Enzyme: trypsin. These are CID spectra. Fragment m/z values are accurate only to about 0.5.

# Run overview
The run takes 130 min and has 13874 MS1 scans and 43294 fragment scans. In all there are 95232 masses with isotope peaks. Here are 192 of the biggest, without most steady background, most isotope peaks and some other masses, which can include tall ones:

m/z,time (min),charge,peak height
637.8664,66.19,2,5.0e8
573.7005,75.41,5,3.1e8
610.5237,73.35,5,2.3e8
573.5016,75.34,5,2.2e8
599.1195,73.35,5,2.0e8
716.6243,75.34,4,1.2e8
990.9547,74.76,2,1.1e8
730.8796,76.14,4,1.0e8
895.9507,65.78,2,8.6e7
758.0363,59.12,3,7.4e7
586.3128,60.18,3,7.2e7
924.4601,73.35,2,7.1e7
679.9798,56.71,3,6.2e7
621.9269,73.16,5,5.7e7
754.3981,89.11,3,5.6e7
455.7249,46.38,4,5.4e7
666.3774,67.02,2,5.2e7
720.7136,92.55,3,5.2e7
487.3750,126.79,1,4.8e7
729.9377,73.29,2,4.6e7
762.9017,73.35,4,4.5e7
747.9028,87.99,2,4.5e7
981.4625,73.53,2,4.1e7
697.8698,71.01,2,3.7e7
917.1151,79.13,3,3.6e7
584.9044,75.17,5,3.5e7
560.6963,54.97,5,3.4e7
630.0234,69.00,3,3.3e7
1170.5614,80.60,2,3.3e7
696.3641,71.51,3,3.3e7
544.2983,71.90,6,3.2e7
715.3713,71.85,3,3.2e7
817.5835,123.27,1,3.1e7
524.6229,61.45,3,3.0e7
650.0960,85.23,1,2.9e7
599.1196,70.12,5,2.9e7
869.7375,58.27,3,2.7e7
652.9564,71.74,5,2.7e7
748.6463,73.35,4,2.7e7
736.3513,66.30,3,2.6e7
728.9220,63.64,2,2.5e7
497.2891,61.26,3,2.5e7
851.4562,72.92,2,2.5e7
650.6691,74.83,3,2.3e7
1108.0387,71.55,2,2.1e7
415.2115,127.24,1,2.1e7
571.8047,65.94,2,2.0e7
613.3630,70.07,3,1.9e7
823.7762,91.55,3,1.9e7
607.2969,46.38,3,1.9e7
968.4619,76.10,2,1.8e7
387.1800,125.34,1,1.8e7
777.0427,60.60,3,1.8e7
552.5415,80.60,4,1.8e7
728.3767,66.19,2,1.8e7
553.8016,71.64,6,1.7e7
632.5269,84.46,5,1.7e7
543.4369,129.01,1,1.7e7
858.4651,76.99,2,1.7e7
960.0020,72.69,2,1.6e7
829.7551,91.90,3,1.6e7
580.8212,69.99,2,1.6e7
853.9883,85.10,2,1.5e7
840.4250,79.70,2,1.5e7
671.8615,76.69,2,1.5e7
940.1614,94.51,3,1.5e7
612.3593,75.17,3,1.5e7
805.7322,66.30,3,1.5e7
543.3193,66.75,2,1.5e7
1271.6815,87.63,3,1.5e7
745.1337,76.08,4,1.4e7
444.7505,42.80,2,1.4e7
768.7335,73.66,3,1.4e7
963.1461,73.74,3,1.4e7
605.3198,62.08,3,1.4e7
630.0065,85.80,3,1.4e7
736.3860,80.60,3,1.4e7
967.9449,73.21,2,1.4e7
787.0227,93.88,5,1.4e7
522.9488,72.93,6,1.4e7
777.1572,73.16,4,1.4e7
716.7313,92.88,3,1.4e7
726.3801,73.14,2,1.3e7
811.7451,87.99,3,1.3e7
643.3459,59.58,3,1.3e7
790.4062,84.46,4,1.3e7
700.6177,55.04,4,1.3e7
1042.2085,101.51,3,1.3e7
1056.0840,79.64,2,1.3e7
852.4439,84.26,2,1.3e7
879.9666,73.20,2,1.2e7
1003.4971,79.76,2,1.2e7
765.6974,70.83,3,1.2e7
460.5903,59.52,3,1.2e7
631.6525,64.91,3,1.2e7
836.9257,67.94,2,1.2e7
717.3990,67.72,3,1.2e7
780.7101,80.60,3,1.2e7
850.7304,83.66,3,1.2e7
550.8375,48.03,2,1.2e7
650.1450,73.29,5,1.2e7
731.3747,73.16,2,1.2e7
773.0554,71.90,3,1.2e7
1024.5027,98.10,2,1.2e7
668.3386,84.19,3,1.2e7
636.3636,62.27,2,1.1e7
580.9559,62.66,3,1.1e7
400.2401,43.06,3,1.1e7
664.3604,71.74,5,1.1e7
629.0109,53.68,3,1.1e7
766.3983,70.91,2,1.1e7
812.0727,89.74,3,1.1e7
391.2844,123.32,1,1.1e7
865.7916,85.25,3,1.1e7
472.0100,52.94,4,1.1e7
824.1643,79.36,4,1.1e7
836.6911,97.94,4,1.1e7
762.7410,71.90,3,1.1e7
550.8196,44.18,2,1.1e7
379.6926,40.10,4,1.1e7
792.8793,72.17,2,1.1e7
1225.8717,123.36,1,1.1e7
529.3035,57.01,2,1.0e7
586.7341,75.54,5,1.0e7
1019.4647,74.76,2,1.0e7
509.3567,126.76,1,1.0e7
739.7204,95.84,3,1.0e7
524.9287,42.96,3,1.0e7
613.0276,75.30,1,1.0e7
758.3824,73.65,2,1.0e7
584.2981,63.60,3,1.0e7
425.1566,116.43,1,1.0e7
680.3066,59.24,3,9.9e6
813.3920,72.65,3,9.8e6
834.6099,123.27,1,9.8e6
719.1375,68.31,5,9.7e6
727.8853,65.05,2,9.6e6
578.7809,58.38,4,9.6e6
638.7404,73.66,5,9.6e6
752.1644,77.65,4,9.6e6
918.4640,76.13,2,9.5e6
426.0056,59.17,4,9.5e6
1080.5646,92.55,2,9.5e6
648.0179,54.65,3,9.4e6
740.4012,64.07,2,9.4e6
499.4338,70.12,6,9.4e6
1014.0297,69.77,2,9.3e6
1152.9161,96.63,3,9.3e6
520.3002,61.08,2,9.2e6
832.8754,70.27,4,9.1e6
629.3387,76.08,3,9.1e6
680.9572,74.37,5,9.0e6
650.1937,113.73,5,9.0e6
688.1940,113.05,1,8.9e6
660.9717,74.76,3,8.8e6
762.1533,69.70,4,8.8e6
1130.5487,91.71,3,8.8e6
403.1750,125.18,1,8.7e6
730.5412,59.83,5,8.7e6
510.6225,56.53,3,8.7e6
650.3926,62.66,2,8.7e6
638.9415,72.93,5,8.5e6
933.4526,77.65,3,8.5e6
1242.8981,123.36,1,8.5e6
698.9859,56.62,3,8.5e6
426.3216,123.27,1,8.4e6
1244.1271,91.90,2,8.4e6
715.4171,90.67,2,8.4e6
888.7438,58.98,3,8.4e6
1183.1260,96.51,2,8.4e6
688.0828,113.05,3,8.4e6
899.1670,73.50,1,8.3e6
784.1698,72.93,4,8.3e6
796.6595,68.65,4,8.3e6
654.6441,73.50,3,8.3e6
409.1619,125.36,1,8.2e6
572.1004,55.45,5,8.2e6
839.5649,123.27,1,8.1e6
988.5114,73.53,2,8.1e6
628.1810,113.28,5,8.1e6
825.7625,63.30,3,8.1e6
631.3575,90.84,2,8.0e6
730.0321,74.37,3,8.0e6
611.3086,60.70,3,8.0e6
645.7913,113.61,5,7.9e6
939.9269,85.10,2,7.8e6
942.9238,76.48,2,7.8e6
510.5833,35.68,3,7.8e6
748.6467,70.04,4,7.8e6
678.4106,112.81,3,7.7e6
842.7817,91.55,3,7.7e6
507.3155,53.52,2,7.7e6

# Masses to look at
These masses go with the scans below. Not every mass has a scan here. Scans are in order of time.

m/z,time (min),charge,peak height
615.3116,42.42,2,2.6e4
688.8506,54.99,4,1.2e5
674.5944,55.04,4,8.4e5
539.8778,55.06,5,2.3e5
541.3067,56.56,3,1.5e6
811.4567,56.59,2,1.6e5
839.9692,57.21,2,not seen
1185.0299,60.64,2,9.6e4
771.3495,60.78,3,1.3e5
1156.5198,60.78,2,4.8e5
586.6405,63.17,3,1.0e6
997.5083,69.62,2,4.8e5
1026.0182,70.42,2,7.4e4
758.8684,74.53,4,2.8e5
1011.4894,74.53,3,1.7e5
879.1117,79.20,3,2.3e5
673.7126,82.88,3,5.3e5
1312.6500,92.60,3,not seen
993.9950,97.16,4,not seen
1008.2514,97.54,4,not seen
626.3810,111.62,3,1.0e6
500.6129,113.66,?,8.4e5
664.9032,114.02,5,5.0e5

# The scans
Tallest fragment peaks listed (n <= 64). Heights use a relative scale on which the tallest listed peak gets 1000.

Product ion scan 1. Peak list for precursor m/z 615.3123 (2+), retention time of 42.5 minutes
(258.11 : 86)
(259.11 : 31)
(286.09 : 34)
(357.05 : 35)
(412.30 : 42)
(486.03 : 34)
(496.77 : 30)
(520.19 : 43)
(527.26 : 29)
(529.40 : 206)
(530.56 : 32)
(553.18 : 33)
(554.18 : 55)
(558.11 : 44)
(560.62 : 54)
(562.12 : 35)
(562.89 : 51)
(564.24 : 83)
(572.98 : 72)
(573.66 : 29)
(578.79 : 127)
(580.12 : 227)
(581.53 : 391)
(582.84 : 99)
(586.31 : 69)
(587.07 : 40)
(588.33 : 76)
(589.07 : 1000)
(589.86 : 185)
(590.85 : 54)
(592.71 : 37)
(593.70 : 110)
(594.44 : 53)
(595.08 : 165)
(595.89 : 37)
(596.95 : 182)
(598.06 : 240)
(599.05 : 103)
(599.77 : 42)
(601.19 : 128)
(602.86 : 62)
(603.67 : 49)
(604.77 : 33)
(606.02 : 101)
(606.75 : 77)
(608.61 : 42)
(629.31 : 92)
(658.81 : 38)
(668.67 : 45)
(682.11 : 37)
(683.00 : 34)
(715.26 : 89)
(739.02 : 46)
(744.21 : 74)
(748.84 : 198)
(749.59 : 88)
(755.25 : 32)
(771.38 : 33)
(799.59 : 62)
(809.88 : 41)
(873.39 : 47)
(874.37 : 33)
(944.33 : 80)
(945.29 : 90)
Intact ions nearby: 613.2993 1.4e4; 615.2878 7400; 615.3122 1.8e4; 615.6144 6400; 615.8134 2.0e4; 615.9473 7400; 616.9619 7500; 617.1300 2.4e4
Ions assigned:
* 258.11 = a2+ or y2-NH3+
* 286.09 = b2+
* 357.05 = b3+
* 486.03 = b4+
* 529.40 = y9++
* 558.11 = y4+
* 601.19 = b5+
* 606.02 = prec-H2O++
* 629.31 = y5+
* 744.21 = y6+
* 873.39 = y7+
* 874.37 = y7+ isotope
* 944.33 = y8+
Leading candidate: [Carbamidomethyl]-DLAEDAPWKK
Reliability: 0.35
Also possible: D[Carbamidomethyl]LAEDAPWKK 0.05; none of these 0.60
Too few site-determining ions to place the modification firmly.

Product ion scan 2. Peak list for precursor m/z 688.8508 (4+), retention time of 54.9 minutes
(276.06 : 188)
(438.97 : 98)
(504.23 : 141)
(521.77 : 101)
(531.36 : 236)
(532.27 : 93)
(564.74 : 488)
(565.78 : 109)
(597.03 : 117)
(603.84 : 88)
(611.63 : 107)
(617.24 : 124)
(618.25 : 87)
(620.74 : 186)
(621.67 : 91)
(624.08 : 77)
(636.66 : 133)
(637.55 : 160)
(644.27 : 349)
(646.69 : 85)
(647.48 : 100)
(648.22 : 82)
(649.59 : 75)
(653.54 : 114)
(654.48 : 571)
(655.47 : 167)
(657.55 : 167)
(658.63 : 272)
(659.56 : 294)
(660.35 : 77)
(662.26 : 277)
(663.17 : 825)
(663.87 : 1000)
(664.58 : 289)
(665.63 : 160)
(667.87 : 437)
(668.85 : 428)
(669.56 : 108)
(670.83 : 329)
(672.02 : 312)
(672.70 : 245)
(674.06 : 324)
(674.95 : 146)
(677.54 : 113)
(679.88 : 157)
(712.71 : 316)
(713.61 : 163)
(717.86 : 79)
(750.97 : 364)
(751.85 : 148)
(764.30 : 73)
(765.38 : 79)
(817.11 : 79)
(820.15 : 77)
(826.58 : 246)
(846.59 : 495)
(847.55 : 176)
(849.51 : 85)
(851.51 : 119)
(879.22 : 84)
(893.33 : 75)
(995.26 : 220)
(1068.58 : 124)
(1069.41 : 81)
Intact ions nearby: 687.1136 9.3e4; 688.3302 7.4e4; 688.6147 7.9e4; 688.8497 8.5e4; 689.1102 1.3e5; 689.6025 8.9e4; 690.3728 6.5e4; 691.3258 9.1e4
Ions assigned:
* 276.06 = y2+
* 504.23 = y4+
* 531.36 = y9++
* 564.74 = b15+++
* 617.24 = y5+
* 663.87 = b18+++
* 670.83 = b13-H2O++
* 679.88 = b13++
* 712.71 = b19+++
* 764.30 = y6+
* 817.11 = y13++
* 846.59 = b15++
* 893.33 = y7+
* 995.26 = b18++
* 1068.58 = b19++
Leading candidate: VRVSGQGLHEGHTFE[Carbamidomethyl]PAEFIIDTR
Reliability: 0.30
Also possible: VRVSGQGLHEGH[Carbamidomethyl]TFEPAEFIIDTR 0.25; VRVSGQGLH[Carbamidomethyl]EGHTFEPAEFIIDTR 0.10; [Carbamidomethyl]-VRVSGQGLHEGHTFEPAEFIIDTR 0.05; none of these 0.30
Too few site-determining ions to place the modification firmly.

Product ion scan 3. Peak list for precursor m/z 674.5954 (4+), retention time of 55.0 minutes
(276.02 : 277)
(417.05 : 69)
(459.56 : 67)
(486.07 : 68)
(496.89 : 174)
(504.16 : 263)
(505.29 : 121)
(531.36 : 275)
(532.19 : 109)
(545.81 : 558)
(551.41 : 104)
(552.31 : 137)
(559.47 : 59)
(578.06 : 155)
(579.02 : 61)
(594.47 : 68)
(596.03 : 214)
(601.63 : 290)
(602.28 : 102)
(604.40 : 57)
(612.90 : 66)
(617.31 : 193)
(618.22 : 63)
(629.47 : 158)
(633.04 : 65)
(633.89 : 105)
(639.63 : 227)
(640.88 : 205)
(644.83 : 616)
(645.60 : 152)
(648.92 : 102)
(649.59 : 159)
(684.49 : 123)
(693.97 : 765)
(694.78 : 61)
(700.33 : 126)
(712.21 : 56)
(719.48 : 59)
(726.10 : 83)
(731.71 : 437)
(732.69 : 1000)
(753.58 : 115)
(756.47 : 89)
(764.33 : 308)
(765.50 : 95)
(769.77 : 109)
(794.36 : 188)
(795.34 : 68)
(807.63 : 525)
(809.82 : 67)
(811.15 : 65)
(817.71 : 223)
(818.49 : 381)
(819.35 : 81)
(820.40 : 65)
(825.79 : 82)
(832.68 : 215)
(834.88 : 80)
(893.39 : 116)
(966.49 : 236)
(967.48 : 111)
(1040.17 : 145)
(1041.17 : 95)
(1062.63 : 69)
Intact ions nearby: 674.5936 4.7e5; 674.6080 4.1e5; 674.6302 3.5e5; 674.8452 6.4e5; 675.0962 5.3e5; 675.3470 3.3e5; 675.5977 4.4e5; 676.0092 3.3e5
Ions assigned:
* 276.02 = y2+
* 486.07 = y4-H2O+
* 504.16 = y4+
* 505.29 = y4+ isotope
* 531.36 = y9++
* 545.81 = b15+++
* 578.06 = b16+++
* 617.31 = y5+
* 618.22 = y5+ isotope
* 629.47 = b12++
* 633.89 = y16+++
* 644.83 = b18+++
* 693.97 = b19+++
* 731.71 = b20+++
* 753.58 = b14++
* 764.33 = y6+
* 765.50 = y6+ isotope
* 807.63 = b22+++
* 817.71 = b15++
* 893.39 = y7+
* 966.49 = b18++
* 1040.17 = b19++
Leading candidate: VRVSGQGLHEGHTFEPAEFIIDTR
Reliability: 0.99

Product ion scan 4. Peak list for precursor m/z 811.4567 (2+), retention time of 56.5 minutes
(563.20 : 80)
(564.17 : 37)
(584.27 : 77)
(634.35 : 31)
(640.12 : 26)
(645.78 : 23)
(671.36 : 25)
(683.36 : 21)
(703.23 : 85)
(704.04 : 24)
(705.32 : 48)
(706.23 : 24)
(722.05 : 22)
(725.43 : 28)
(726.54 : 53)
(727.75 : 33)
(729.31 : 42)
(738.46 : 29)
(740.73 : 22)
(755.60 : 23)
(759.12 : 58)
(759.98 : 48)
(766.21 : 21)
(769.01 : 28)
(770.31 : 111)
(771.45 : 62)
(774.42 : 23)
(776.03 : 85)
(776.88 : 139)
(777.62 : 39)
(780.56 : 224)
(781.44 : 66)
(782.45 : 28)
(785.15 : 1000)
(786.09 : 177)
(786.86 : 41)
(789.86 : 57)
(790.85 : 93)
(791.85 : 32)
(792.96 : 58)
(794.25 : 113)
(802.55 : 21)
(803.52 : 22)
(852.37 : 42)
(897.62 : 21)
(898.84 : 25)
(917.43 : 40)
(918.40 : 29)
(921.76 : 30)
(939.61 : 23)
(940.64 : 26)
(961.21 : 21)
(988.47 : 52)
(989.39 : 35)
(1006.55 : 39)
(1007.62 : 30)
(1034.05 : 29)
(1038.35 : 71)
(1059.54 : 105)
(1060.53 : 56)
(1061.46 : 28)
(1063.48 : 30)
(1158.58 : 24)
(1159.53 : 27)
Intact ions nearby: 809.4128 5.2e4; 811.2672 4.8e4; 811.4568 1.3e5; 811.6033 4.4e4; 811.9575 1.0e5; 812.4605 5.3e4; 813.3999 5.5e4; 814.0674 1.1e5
Ions assigned:
* 563.20 = b6+
* 564.17 = b6+ isotope
* 584.27 = y5+
* 634.35 = b7+
* 705.32 = b8+
* 706.23 = b8+ isotope
* 770.31 = y7+
* 771.45 = y7+ isotope
* 852.37 = b9+
* 917.43 = y8+
* 918.40 = y8+ isotope
* 988.47 = y9+
* 989.39 = y9+ isotope
* 1038.35 = b11+
* 1059.54 = y10+
* 1060.53 = y10+ isotope
* 1158.58 = y11+
Leading candidate: GIVGHVAAFGEPLNIK
Reliability: 0.99

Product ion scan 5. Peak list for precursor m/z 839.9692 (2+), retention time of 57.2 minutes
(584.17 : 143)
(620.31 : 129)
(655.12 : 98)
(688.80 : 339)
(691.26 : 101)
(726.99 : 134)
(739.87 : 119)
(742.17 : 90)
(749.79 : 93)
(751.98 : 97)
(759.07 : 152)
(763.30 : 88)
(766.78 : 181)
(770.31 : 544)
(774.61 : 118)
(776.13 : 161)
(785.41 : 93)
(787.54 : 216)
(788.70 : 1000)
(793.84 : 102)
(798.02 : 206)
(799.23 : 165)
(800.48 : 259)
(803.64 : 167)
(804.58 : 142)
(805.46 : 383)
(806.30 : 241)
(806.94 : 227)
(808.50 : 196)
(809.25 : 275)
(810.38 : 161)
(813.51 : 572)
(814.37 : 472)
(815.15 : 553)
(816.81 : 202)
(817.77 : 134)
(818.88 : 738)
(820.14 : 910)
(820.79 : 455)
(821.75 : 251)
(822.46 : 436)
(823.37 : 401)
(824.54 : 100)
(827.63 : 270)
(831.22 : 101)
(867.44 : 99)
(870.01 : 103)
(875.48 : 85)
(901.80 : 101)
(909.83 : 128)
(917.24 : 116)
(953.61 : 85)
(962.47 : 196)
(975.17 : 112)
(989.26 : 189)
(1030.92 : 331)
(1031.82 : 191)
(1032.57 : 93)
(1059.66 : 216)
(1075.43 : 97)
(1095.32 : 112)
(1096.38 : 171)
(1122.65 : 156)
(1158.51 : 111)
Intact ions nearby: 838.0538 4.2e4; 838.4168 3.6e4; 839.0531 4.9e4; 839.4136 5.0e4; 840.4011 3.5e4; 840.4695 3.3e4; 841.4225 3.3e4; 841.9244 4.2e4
Ions assigned: nothing assigned
Leading candidate: no peptide assigned

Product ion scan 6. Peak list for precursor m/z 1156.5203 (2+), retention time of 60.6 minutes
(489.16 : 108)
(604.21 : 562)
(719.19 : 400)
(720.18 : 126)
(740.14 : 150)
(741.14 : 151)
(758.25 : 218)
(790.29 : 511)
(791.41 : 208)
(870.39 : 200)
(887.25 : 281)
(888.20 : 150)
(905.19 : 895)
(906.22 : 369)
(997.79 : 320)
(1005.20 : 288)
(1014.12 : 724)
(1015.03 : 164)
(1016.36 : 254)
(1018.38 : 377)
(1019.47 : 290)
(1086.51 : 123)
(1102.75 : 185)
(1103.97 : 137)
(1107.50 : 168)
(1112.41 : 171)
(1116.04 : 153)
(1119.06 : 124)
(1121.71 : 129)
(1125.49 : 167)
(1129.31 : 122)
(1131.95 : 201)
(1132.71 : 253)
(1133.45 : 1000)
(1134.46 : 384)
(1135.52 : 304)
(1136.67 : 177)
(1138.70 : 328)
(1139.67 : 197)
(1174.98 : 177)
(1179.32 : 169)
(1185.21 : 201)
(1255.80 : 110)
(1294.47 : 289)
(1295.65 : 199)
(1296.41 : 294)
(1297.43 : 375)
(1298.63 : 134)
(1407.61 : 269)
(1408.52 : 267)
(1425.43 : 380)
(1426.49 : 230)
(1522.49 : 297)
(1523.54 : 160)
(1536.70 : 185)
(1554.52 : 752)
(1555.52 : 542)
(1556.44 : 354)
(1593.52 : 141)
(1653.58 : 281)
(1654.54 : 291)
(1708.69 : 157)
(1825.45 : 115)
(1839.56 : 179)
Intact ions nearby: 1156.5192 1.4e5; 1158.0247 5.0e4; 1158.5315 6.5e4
Ions assigned:
* 489.16 = y4+
* 604.21 = y5+
* 719.19 = y6+
* 720.18 = y6+ isotope
* 741.14 = b7-NH3+
* 758.25 = b7+
* 790.29 = y7+
* 791.41 = y7+ isotope
* 870.39 = b8-NH3+
* 887.25 = b8+ or y8-H2O+
* 905.19 = y8+
* 906.22 = y8+ isotope
* 1014.12 = y18++
* 1016.36 = b9+
* 1018.38 = y9+
* 1019.47 = y9+ isotope
* 1133.45 = y10+
* 1134.46 = y10+ isotope
* 1179.32 = b10+
* 1294.47 = b11+
* 1295.65 = b11+ isotope
* 1296.41 = y11+
* 1407.61 = b12+
* 1408.52 = b12+ isotope
* 1425.43 = y12+
* 1426.49 = y12+ isotope
* 1522.49 = b13+
* 1523.54 = b13+ isotope
* 1554.52 = y13+
* 1555.52 = y13+ isotope
* 1593.52 = b14+
* 1653.58 = y14+
* 1654.54 = y14+ isotope
* 1708.69 = b15+
Leading candidate: VWTSGQVEEYDLDADDINSR
Reliability: 0.99

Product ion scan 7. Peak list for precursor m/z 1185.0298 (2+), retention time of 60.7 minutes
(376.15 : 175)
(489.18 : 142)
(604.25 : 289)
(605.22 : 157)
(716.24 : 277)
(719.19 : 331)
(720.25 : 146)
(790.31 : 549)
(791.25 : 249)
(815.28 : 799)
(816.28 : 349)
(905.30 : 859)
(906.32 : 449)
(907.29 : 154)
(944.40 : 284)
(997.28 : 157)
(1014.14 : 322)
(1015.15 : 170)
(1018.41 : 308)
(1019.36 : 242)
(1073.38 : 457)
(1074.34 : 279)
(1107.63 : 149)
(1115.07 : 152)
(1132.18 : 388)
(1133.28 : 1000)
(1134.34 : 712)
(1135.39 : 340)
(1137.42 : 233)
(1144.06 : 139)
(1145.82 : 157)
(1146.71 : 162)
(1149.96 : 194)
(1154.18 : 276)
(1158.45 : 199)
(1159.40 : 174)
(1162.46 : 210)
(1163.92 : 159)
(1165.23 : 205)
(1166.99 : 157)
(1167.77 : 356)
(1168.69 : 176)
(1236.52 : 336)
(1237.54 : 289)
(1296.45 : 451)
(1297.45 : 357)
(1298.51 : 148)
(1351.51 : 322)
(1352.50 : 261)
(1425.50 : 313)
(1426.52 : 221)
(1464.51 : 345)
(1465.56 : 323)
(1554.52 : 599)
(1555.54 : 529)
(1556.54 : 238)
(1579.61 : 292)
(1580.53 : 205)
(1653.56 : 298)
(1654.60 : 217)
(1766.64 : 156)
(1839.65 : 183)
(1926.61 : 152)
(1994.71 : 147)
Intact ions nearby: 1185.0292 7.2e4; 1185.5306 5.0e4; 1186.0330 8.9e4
Compared with scan 6, the neutral mass is about 57.02 Da heavier. Shared peaks include that scan's y8+, y9+, y10+, y11+, y12+, y13+, y14+ and y18++. Moved by the same mass: that scan's b7+ to 815.28, b9+ to 1073.38, b10+ to 1236.52, b11+ to 1351.51, b12+ to 1464.51.
Ions assigned:
* 376.15 = y3+
* 489.18 = y4+
* 604.25 = y5+
* 716.24 = b6+
* 719.19 = y6+
* 720.25 = y6+ isotope
* 790.31 = y7+
* 791.25 = y7+ isotope
* 815.28 = b7+
* 816.28 = b7+ isotope
* 905.30 = y8+
* 906.32 = y8+ isotope
* 944.40 = b8+
* 1014.14 = y18++
* 1018.41 = y9+
* 1019.36 = y9+ isotope
* 1073.38 = b9+
* 1074.34 = b9+ isotope
* 1133.28 = y10+
* 1134.34 = y10+ isotope
* 1236.52 = b10+
* 1237.54 = b10+ isotope
* 1296.45 = y11+
* 1297.45 = y11+ isotope
* 1351.51 = b11+
* 1352.50 = b11+ isotope
* 1425.50 = y12+
* 1426.52 = y12+ isotope
* 1464.51 = b12+
* 1465.56 = b12+ isotope
* 1554.52 = y13+
* 1555.54 = y13+ isotope
* 1579.61 = b13+
* 1580.53 = b13+ isotope
* 1653.56 = y14+
* 1654.60 = y14+ isotope
Leading candidate: [Carbamidomethyl]-VWTSGQVEEYDLDADDINSR
Reliability: 0.70
Also possible: none of these 0.30

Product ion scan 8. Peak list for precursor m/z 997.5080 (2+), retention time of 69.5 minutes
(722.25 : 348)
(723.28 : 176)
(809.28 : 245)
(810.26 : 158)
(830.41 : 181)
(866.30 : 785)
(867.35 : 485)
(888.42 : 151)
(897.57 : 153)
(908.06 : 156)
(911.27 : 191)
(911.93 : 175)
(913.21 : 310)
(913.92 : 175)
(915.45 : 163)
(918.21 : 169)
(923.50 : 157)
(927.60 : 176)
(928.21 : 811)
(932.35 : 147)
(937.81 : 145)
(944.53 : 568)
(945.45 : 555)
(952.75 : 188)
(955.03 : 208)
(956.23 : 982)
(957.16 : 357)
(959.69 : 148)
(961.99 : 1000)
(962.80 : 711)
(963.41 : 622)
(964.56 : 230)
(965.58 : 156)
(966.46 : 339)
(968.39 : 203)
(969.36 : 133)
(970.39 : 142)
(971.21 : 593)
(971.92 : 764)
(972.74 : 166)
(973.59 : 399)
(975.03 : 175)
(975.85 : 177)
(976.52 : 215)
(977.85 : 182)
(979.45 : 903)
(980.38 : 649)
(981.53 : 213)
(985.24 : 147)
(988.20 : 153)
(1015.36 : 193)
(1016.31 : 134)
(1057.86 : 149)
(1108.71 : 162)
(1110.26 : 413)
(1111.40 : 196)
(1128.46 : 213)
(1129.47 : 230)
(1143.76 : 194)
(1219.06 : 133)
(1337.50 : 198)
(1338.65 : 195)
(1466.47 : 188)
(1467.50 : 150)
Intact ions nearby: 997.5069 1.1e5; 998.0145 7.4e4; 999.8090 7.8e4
Ions assigned:
* 722.25 = y7+
* 723.28 = y7+ isotope
* 809.28 = y8+
* 810.26 = y8+ isotope
* 866.30 = y9+
* 867.35 = y9+ isotope
* 897.57 = y17++
* 979.45 = y10+
* 980.38 = y10+ isotope
* 1015.36 = b9+
* 1016.31 = b9+ isotope
* 1128.46 = b10+
* 1337.50 = y13+
* 1338.65 = y13+ isotope
* 1466.47 = y14+
* 1467.50 = y14+ isotope
Leading candidate: SLLTLEDNELGSGNFGTVK
Reliability: 0.90

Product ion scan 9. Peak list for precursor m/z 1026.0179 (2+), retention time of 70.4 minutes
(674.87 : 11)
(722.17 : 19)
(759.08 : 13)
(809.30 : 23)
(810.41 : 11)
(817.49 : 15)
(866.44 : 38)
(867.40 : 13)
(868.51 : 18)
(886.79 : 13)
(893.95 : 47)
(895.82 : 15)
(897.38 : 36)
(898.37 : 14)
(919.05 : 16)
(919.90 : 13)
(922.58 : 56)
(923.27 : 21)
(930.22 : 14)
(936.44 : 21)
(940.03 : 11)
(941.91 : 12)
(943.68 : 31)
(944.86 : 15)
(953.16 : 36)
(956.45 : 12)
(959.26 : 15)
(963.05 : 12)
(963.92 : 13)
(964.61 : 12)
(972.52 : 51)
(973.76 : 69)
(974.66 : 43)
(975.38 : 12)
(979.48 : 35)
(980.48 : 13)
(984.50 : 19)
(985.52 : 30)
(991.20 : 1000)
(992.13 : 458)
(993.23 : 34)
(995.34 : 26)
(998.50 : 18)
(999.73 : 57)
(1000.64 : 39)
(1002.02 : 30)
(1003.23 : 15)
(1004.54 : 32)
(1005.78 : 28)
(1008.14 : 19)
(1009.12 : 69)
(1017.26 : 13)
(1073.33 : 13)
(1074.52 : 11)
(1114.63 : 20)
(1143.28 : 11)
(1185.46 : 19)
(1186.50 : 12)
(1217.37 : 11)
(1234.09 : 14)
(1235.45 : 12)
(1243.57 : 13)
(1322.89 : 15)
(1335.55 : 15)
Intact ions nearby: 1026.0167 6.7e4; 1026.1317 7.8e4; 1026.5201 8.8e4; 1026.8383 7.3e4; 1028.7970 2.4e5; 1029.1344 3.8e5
Ions assigned:
* 809.30 = y8+
* 810.41 = y8+ isotope
* 866.44 = y9+
* 867.40 = y9+ isotope
* 979.48 = y10+
* 980.48 = y10+ isotope
Leading candidate: [Carbamidomethyl]-SLLTLEDNELGSGNFGTVK
Reliability: 0.35
Also possible: none of these 0.65

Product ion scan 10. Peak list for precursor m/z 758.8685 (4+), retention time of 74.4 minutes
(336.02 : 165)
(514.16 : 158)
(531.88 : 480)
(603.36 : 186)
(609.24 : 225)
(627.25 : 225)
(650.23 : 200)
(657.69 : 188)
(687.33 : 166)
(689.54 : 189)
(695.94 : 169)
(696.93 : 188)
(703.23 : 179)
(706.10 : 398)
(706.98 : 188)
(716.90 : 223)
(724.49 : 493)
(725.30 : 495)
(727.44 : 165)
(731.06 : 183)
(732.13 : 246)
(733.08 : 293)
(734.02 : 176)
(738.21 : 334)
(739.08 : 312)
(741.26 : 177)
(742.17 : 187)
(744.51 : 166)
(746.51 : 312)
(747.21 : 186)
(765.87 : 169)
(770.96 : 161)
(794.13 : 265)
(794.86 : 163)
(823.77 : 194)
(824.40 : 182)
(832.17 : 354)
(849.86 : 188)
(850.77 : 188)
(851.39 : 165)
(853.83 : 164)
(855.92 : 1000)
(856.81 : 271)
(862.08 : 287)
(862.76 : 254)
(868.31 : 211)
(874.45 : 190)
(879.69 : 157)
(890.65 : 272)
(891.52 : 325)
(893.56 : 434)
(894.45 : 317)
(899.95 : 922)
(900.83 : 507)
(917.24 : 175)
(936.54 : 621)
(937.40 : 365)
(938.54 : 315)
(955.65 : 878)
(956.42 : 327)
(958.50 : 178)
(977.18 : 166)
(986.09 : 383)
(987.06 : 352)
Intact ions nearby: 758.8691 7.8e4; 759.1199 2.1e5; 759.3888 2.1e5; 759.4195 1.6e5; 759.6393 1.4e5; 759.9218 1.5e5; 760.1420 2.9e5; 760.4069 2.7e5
Ions assigned:
* 336.02 = b2+
* 531.88 = y9++ or b13+++
* 609.24 = y5+
* 627.25 = b10++
* 890.65 = y15++
* 899.95 = y23+++
* 986.09 = b16++
Leading candidate: [Carbamidomethyl]-YDLDFKSPDDPSRYITPDQLADLYK
Reliability: 0.25
Also possible: YDLDFKSPDD[Carbamidomethyl]PSRYITPDQLADLYK 0.05; YDLDFKSPD[Carbamidomethyl]DPSRYITPDQLADLYK 0.05; YD[Carbamidomethyl]LDFKSPDDPSRYITPDQLADLYK 0.05; none of these 0.60
Too few site-determining ions to place the modification firmly.

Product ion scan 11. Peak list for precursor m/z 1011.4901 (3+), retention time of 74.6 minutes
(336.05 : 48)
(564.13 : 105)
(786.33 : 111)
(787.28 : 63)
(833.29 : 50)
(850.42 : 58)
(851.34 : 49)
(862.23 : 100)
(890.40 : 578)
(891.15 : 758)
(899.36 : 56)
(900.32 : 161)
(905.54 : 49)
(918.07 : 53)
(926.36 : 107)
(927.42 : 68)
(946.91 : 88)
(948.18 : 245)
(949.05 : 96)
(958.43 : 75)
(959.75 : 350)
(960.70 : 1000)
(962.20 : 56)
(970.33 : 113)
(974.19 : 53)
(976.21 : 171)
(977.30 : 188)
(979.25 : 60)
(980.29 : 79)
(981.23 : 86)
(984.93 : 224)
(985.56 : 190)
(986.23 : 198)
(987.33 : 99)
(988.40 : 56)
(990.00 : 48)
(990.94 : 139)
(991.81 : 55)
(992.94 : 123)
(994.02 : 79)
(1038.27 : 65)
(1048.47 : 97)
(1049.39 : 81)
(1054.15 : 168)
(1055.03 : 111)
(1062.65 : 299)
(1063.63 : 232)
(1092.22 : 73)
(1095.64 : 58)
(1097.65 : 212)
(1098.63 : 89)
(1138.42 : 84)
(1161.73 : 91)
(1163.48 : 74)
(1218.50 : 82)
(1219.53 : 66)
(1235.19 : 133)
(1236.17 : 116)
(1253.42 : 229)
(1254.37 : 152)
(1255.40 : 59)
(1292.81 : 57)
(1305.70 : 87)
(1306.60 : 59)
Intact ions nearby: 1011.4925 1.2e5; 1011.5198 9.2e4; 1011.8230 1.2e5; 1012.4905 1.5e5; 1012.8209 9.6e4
Ions assigned:
* 336.05 = b2+
* 564.13 = b4+
* 850.42 = y7+
* 862.23 = y22+++
* 890.40 = y15++
* 926.36 = b7+
* 927.42 = b7+ isotope
* 948.18 = y16++
* 986.23 = b16++
* 1054.15 = y18++
* 1062.65 = y9+
* 1063.63 = y9+ isotope
* 1092.22 = b18++
* 1097.65 = y19++
* 1138.42 = b9+
* 1161.73 = y20++
* 1163.48 = y10+
* 1235.19 = y21++
* 1253.42 = b10+
* 1254.37 = b10+ isotope
* 1292.81 = y22++
* 1305.70 = b22++
Leading candidate: [Carbamidomethyl]-YDLDFKSPDDPSRYITPDQLADLYK
Reliability: 0.65
Also possible: YD[Carbamidomethyl]LDFKSPDDPSRYITPDQLADLYK 0.05; none of these 0.30
Too few site-determining ions to place the modification firmly.

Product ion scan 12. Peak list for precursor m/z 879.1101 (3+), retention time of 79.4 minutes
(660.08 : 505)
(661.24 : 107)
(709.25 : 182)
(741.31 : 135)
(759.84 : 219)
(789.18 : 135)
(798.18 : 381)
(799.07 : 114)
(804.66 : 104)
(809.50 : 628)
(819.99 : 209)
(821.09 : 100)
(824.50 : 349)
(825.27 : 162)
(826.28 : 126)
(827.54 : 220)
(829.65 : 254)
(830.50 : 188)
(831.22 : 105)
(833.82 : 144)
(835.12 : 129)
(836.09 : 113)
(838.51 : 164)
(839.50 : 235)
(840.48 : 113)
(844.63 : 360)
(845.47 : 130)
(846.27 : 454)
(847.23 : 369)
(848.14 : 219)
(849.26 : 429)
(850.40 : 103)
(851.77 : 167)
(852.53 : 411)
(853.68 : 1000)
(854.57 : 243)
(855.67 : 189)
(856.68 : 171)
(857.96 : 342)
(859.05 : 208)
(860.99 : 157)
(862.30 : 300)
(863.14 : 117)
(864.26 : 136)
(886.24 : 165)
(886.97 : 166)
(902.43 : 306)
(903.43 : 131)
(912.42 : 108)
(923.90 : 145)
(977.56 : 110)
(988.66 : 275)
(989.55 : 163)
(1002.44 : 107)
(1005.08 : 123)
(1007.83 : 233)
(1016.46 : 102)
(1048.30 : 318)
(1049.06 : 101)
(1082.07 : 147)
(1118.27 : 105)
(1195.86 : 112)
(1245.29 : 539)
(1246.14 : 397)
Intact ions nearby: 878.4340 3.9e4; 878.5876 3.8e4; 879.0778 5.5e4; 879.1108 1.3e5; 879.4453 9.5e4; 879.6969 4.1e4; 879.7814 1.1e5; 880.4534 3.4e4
Ions assigned:
* 759.84 = b13++
* 846.27 = y8+
* 912.42 = b8+
* 923.90 = b17++
* 988.66 = b18++
* 1195.86 = b22++
* 1245.29 = b23++
Leading candidate: [Carbamidomethyl]-RAEISNAIDQYVTGTIGEGEDLVK
Reliability: 0.70
Also possible: none of these 0.30

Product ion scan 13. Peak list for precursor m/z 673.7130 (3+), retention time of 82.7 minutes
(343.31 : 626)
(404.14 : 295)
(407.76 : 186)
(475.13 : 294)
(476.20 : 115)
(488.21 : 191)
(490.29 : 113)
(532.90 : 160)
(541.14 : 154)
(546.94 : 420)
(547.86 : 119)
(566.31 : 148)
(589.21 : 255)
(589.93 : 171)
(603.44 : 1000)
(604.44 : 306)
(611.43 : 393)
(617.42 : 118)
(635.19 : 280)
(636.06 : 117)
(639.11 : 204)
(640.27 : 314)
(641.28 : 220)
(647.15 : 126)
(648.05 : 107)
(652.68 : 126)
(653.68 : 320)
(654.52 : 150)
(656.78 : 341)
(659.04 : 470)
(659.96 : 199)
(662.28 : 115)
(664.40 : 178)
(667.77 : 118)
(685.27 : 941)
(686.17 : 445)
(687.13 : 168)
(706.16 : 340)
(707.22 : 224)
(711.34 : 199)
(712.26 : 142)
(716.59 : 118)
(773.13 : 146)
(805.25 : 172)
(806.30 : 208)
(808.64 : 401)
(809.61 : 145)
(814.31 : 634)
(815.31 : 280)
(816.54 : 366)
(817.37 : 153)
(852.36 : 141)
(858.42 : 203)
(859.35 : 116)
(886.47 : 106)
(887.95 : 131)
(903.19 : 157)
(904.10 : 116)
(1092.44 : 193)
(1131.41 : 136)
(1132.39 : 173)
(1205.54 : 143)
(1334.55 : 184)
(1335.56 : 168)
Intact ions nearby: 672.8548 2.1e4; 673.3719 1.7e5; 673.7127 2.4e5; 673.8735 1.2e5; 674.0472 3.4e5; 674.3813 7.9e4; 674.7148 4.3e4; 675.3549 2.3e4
Ions assigned:
* 343.31 = y7++
* 404.14 = y4+
* 407.76 = y8++
* 475.13 = y5+
* 476.20 = y5+ isotope
* 490.29 = b9++
* 546.94 = b10++
* 589.21 = y11++
* 603.44 = b11++
* 659.04 = b12-H2O++
* 685.27 = y7+
* 686.17 = y7+ isotope
* 716.59 = b13++
* 773.13 = b14++
* 808.64 = b15++
* 814.31 = y8+
* 815.31 = y8+ isotope
* 852.36 = b16++
* 903.19 = y17++
* 1092.44 = b10+
* 1205.54 = b11+
* 1334.55 = b12+
* 1335.56 = b12+ isotope
Leading candidate: LTAVQEISHLIEPLASAAR
Reliability: 0.99

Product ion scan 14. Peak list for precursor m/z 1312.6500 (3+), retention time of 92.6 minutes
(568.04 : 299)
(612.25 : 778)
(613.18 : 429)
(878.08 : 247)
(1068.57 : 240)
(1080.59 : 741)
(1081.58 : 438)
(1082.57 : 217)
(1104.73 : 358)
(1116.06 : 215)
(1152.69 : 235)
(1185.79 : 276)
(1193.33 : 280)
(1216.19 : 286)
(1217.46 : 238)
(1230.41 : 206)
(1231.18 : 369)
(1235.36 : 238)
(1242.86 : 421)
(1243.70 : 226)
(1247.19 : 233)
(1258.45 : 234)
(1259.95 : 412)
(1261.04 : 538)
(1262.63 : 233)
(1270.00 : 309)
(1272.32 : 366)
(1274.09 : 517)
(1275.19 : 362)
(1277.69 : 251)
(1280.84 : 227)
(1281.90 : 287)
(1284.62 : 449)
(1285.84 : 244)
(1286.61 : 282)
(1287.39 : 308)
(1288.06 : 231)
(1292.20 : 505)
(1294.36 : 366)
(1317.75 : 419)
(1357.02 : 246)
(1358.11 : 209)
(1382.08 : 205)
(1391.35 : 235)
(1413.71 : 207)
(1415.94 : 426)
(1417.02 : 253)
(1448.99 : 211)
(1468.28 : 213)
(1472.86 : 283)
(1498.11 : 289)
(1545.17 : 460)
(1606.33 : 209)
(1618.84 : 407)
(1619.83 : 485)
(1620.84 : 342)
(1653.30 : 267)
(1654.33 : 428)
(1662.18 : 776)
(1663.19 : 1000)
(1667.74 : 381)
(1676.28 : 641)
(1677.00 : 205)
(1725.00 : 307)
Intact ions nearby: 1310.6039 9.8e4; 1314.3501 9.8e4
Ions assigned:
* 612.25 = y5+
* 1068.57 = y9+
* 1270.00 = b21++
* 1272.32 = y21++
* 1415.94 = y24++
* 1618.84 = y27++
* 1653.30 = b28-H2O++
* 1662.18 = b28++
* 1725.00 = y29++
Leading candidate: ENENVINEYSSILEDQRLYIDETVNDNIPLNLR isolated at M+1
Reliability: 0.35
Also possible: none of these 0.65

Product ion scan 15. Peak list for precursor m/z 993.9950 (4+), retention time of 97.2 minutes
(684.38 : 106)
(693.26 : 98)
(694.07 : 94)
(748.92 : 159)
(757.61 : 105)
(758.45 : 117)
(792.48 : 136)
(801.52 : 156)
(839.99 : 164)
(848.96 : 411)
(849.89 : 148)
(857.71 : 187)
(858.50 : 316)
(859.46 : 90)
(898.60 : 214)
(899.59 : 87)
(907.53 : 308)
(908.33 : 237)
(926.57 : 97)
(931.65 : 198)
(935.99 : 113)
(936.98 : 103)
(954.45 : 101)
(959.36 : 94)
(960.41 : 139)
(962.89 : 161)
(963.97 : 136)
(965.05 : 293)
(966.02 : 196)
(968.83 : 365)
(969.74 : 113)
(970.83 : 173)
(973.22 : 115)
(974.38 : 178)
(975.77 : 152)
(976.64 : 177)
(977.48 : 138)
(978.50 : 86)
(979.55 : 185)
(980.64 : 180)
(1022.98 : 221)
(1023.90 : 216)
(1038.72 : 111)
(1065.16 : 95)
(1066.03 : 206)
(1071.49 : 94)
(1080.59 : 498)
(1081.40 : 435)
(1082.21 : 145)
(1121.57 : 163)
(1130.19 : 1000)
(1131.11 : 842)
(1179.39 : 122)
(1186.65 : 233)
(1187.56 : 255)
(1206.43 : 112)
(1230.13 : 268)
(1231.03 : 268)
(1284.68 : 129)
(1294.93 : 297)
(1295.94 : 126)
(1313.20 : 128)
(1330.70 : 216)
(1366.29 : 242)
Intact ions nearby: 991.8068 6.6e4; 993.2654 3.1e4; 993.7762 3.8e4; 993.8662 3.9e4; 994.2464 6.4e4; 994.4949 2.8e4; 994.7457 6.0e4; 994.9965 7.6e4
Ions assigned:
* 801.52 = b17++
* 907.53 = b19++
* 965.05 = b20++
* 1022.98 = y19++
* 1071.49 = b11+
* 1080.59 = y20++
* 1130.19 = y21++
* 1186.65 = y22++
* 1230.13 = y23++
* 1294.93 = y24++
Leading candidate: RTGPAATTLSDTAAAESLVDSSEVTVIGFFKDVESDSAK
Reliability: 0.90

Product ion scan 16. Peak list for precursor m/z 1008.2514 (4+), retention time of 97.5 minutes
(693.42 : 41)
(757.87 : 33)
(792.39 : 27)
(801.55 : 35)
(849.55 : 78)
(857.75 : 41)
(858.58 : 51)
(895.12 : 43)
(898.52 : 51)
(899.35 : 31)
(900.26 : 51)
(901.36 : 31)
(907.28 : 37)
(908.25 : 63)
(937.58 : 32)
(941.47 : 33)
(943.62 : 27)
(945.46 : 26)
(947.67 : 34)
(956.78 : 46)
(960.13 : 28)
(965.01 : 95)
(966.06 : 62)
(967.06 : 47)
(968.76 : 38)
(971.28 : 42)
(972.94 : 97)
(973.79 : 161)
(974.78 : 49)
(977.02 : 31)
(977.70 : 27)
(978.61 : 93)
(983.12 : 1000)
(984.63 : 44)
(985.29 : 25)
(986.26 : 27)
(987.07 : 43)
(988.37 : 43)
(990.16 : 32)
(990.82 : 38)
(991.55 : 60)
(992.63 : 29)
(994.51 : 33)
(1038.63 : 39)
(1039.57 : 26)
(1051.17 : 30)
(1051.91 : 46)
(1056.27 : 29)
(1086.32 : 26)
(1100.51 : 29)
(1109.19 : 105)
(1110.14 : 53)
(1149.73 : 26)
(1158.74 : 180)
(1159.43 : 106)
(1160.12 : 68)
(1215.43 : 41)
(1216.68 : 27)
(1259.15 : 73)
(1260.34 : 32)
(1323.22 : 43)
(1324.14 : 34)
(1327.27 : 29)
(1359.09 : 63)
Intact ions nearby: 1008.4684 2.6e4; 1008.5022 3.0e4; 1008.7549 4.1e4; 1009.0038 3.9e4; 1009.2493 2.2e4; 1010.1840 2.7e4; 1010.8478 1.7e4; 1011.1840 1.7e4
Ions assigned:
* 792.39 = y7+
* 965.01 = b20++
* 1109.19 = y20++
* 1158.74 = y21++
Leading candidate: RTGPAATTLSDTAAAESLVDSSEVTVIGFFKDVE[Carbamidomethyl]SDSAK
Reliability: 0.20
Also possible: RTGPAATTLSDTAAAESLVDSSEVTVIGFFKDVESD[Carbamidomethyl]SAK 0.15; none of these 0.65
Too few site-determining ions to place the modification firmly.

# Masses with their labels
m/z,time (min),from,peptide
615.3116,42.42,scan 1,[Carbamidomethyl]-DLAEDAPWKK (only a guess)
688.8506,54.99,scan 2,VRVSGQGLHEGHTFE[Carbamidomethyl]PAEFIIDTR (only a guess)
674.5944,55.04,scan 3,VRVSGQGLHEGHTFEPAEFIIDTR
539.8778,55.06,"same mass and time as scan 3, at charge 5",VRVSGQGLHEGHTFEPAEFIIDTR
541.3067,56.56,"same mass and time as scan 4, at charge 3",GIVGHVAAFGEPLNIK
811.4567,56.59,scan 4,GIVGHVAAFGEPLNIK
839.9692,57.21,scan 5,unassigned
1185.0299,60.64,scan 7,[Carbamidomethyl]-VWTSGQVEEYDLDADDINSR (uncertain)
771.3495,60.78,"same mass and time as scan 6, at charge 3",VWTSGQVEEYDLDADDINSR
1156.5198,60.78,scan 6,VWTSGQVEEYDLDADDINSR
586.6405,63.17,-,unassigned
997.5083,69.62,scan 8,SLLTLEDNELGSGNFGTVK
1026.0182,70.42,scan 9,[Carbamidomethyl]-SLLTLEDNELGSGNFGTVK (only a guess)
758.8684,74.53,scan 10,[Carbamidomethyl]-YDLDFKSPDDPSRYITPDQLADLYK (only a guess)
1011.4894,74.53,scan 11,[Carbamidomethyl]-YDLDFKSPDDPSRYITPDQLADLYK (uncertain)
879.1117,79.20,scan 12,[Carbamidomethyl]-RAEISNAIDQYVTGTIGEGEDLVK (uncertain)
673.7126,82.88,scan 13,LTAVQEISHLIEPLASAAR
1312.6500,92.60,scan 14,ENENVINEYSSILEDQRLYIDETVNDNIPLNLR isolated at M+1 (only a guess)
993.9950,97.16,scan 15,RTGPAATTLSDTAAAESLVDSSEVTVIGFFKDVESDSAK
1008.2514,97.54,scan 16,RTGPAATTLSDTAAAESLVDSSEVTVIGFFKDVE[Carbamidomethyl]SDSAK (only a guess)
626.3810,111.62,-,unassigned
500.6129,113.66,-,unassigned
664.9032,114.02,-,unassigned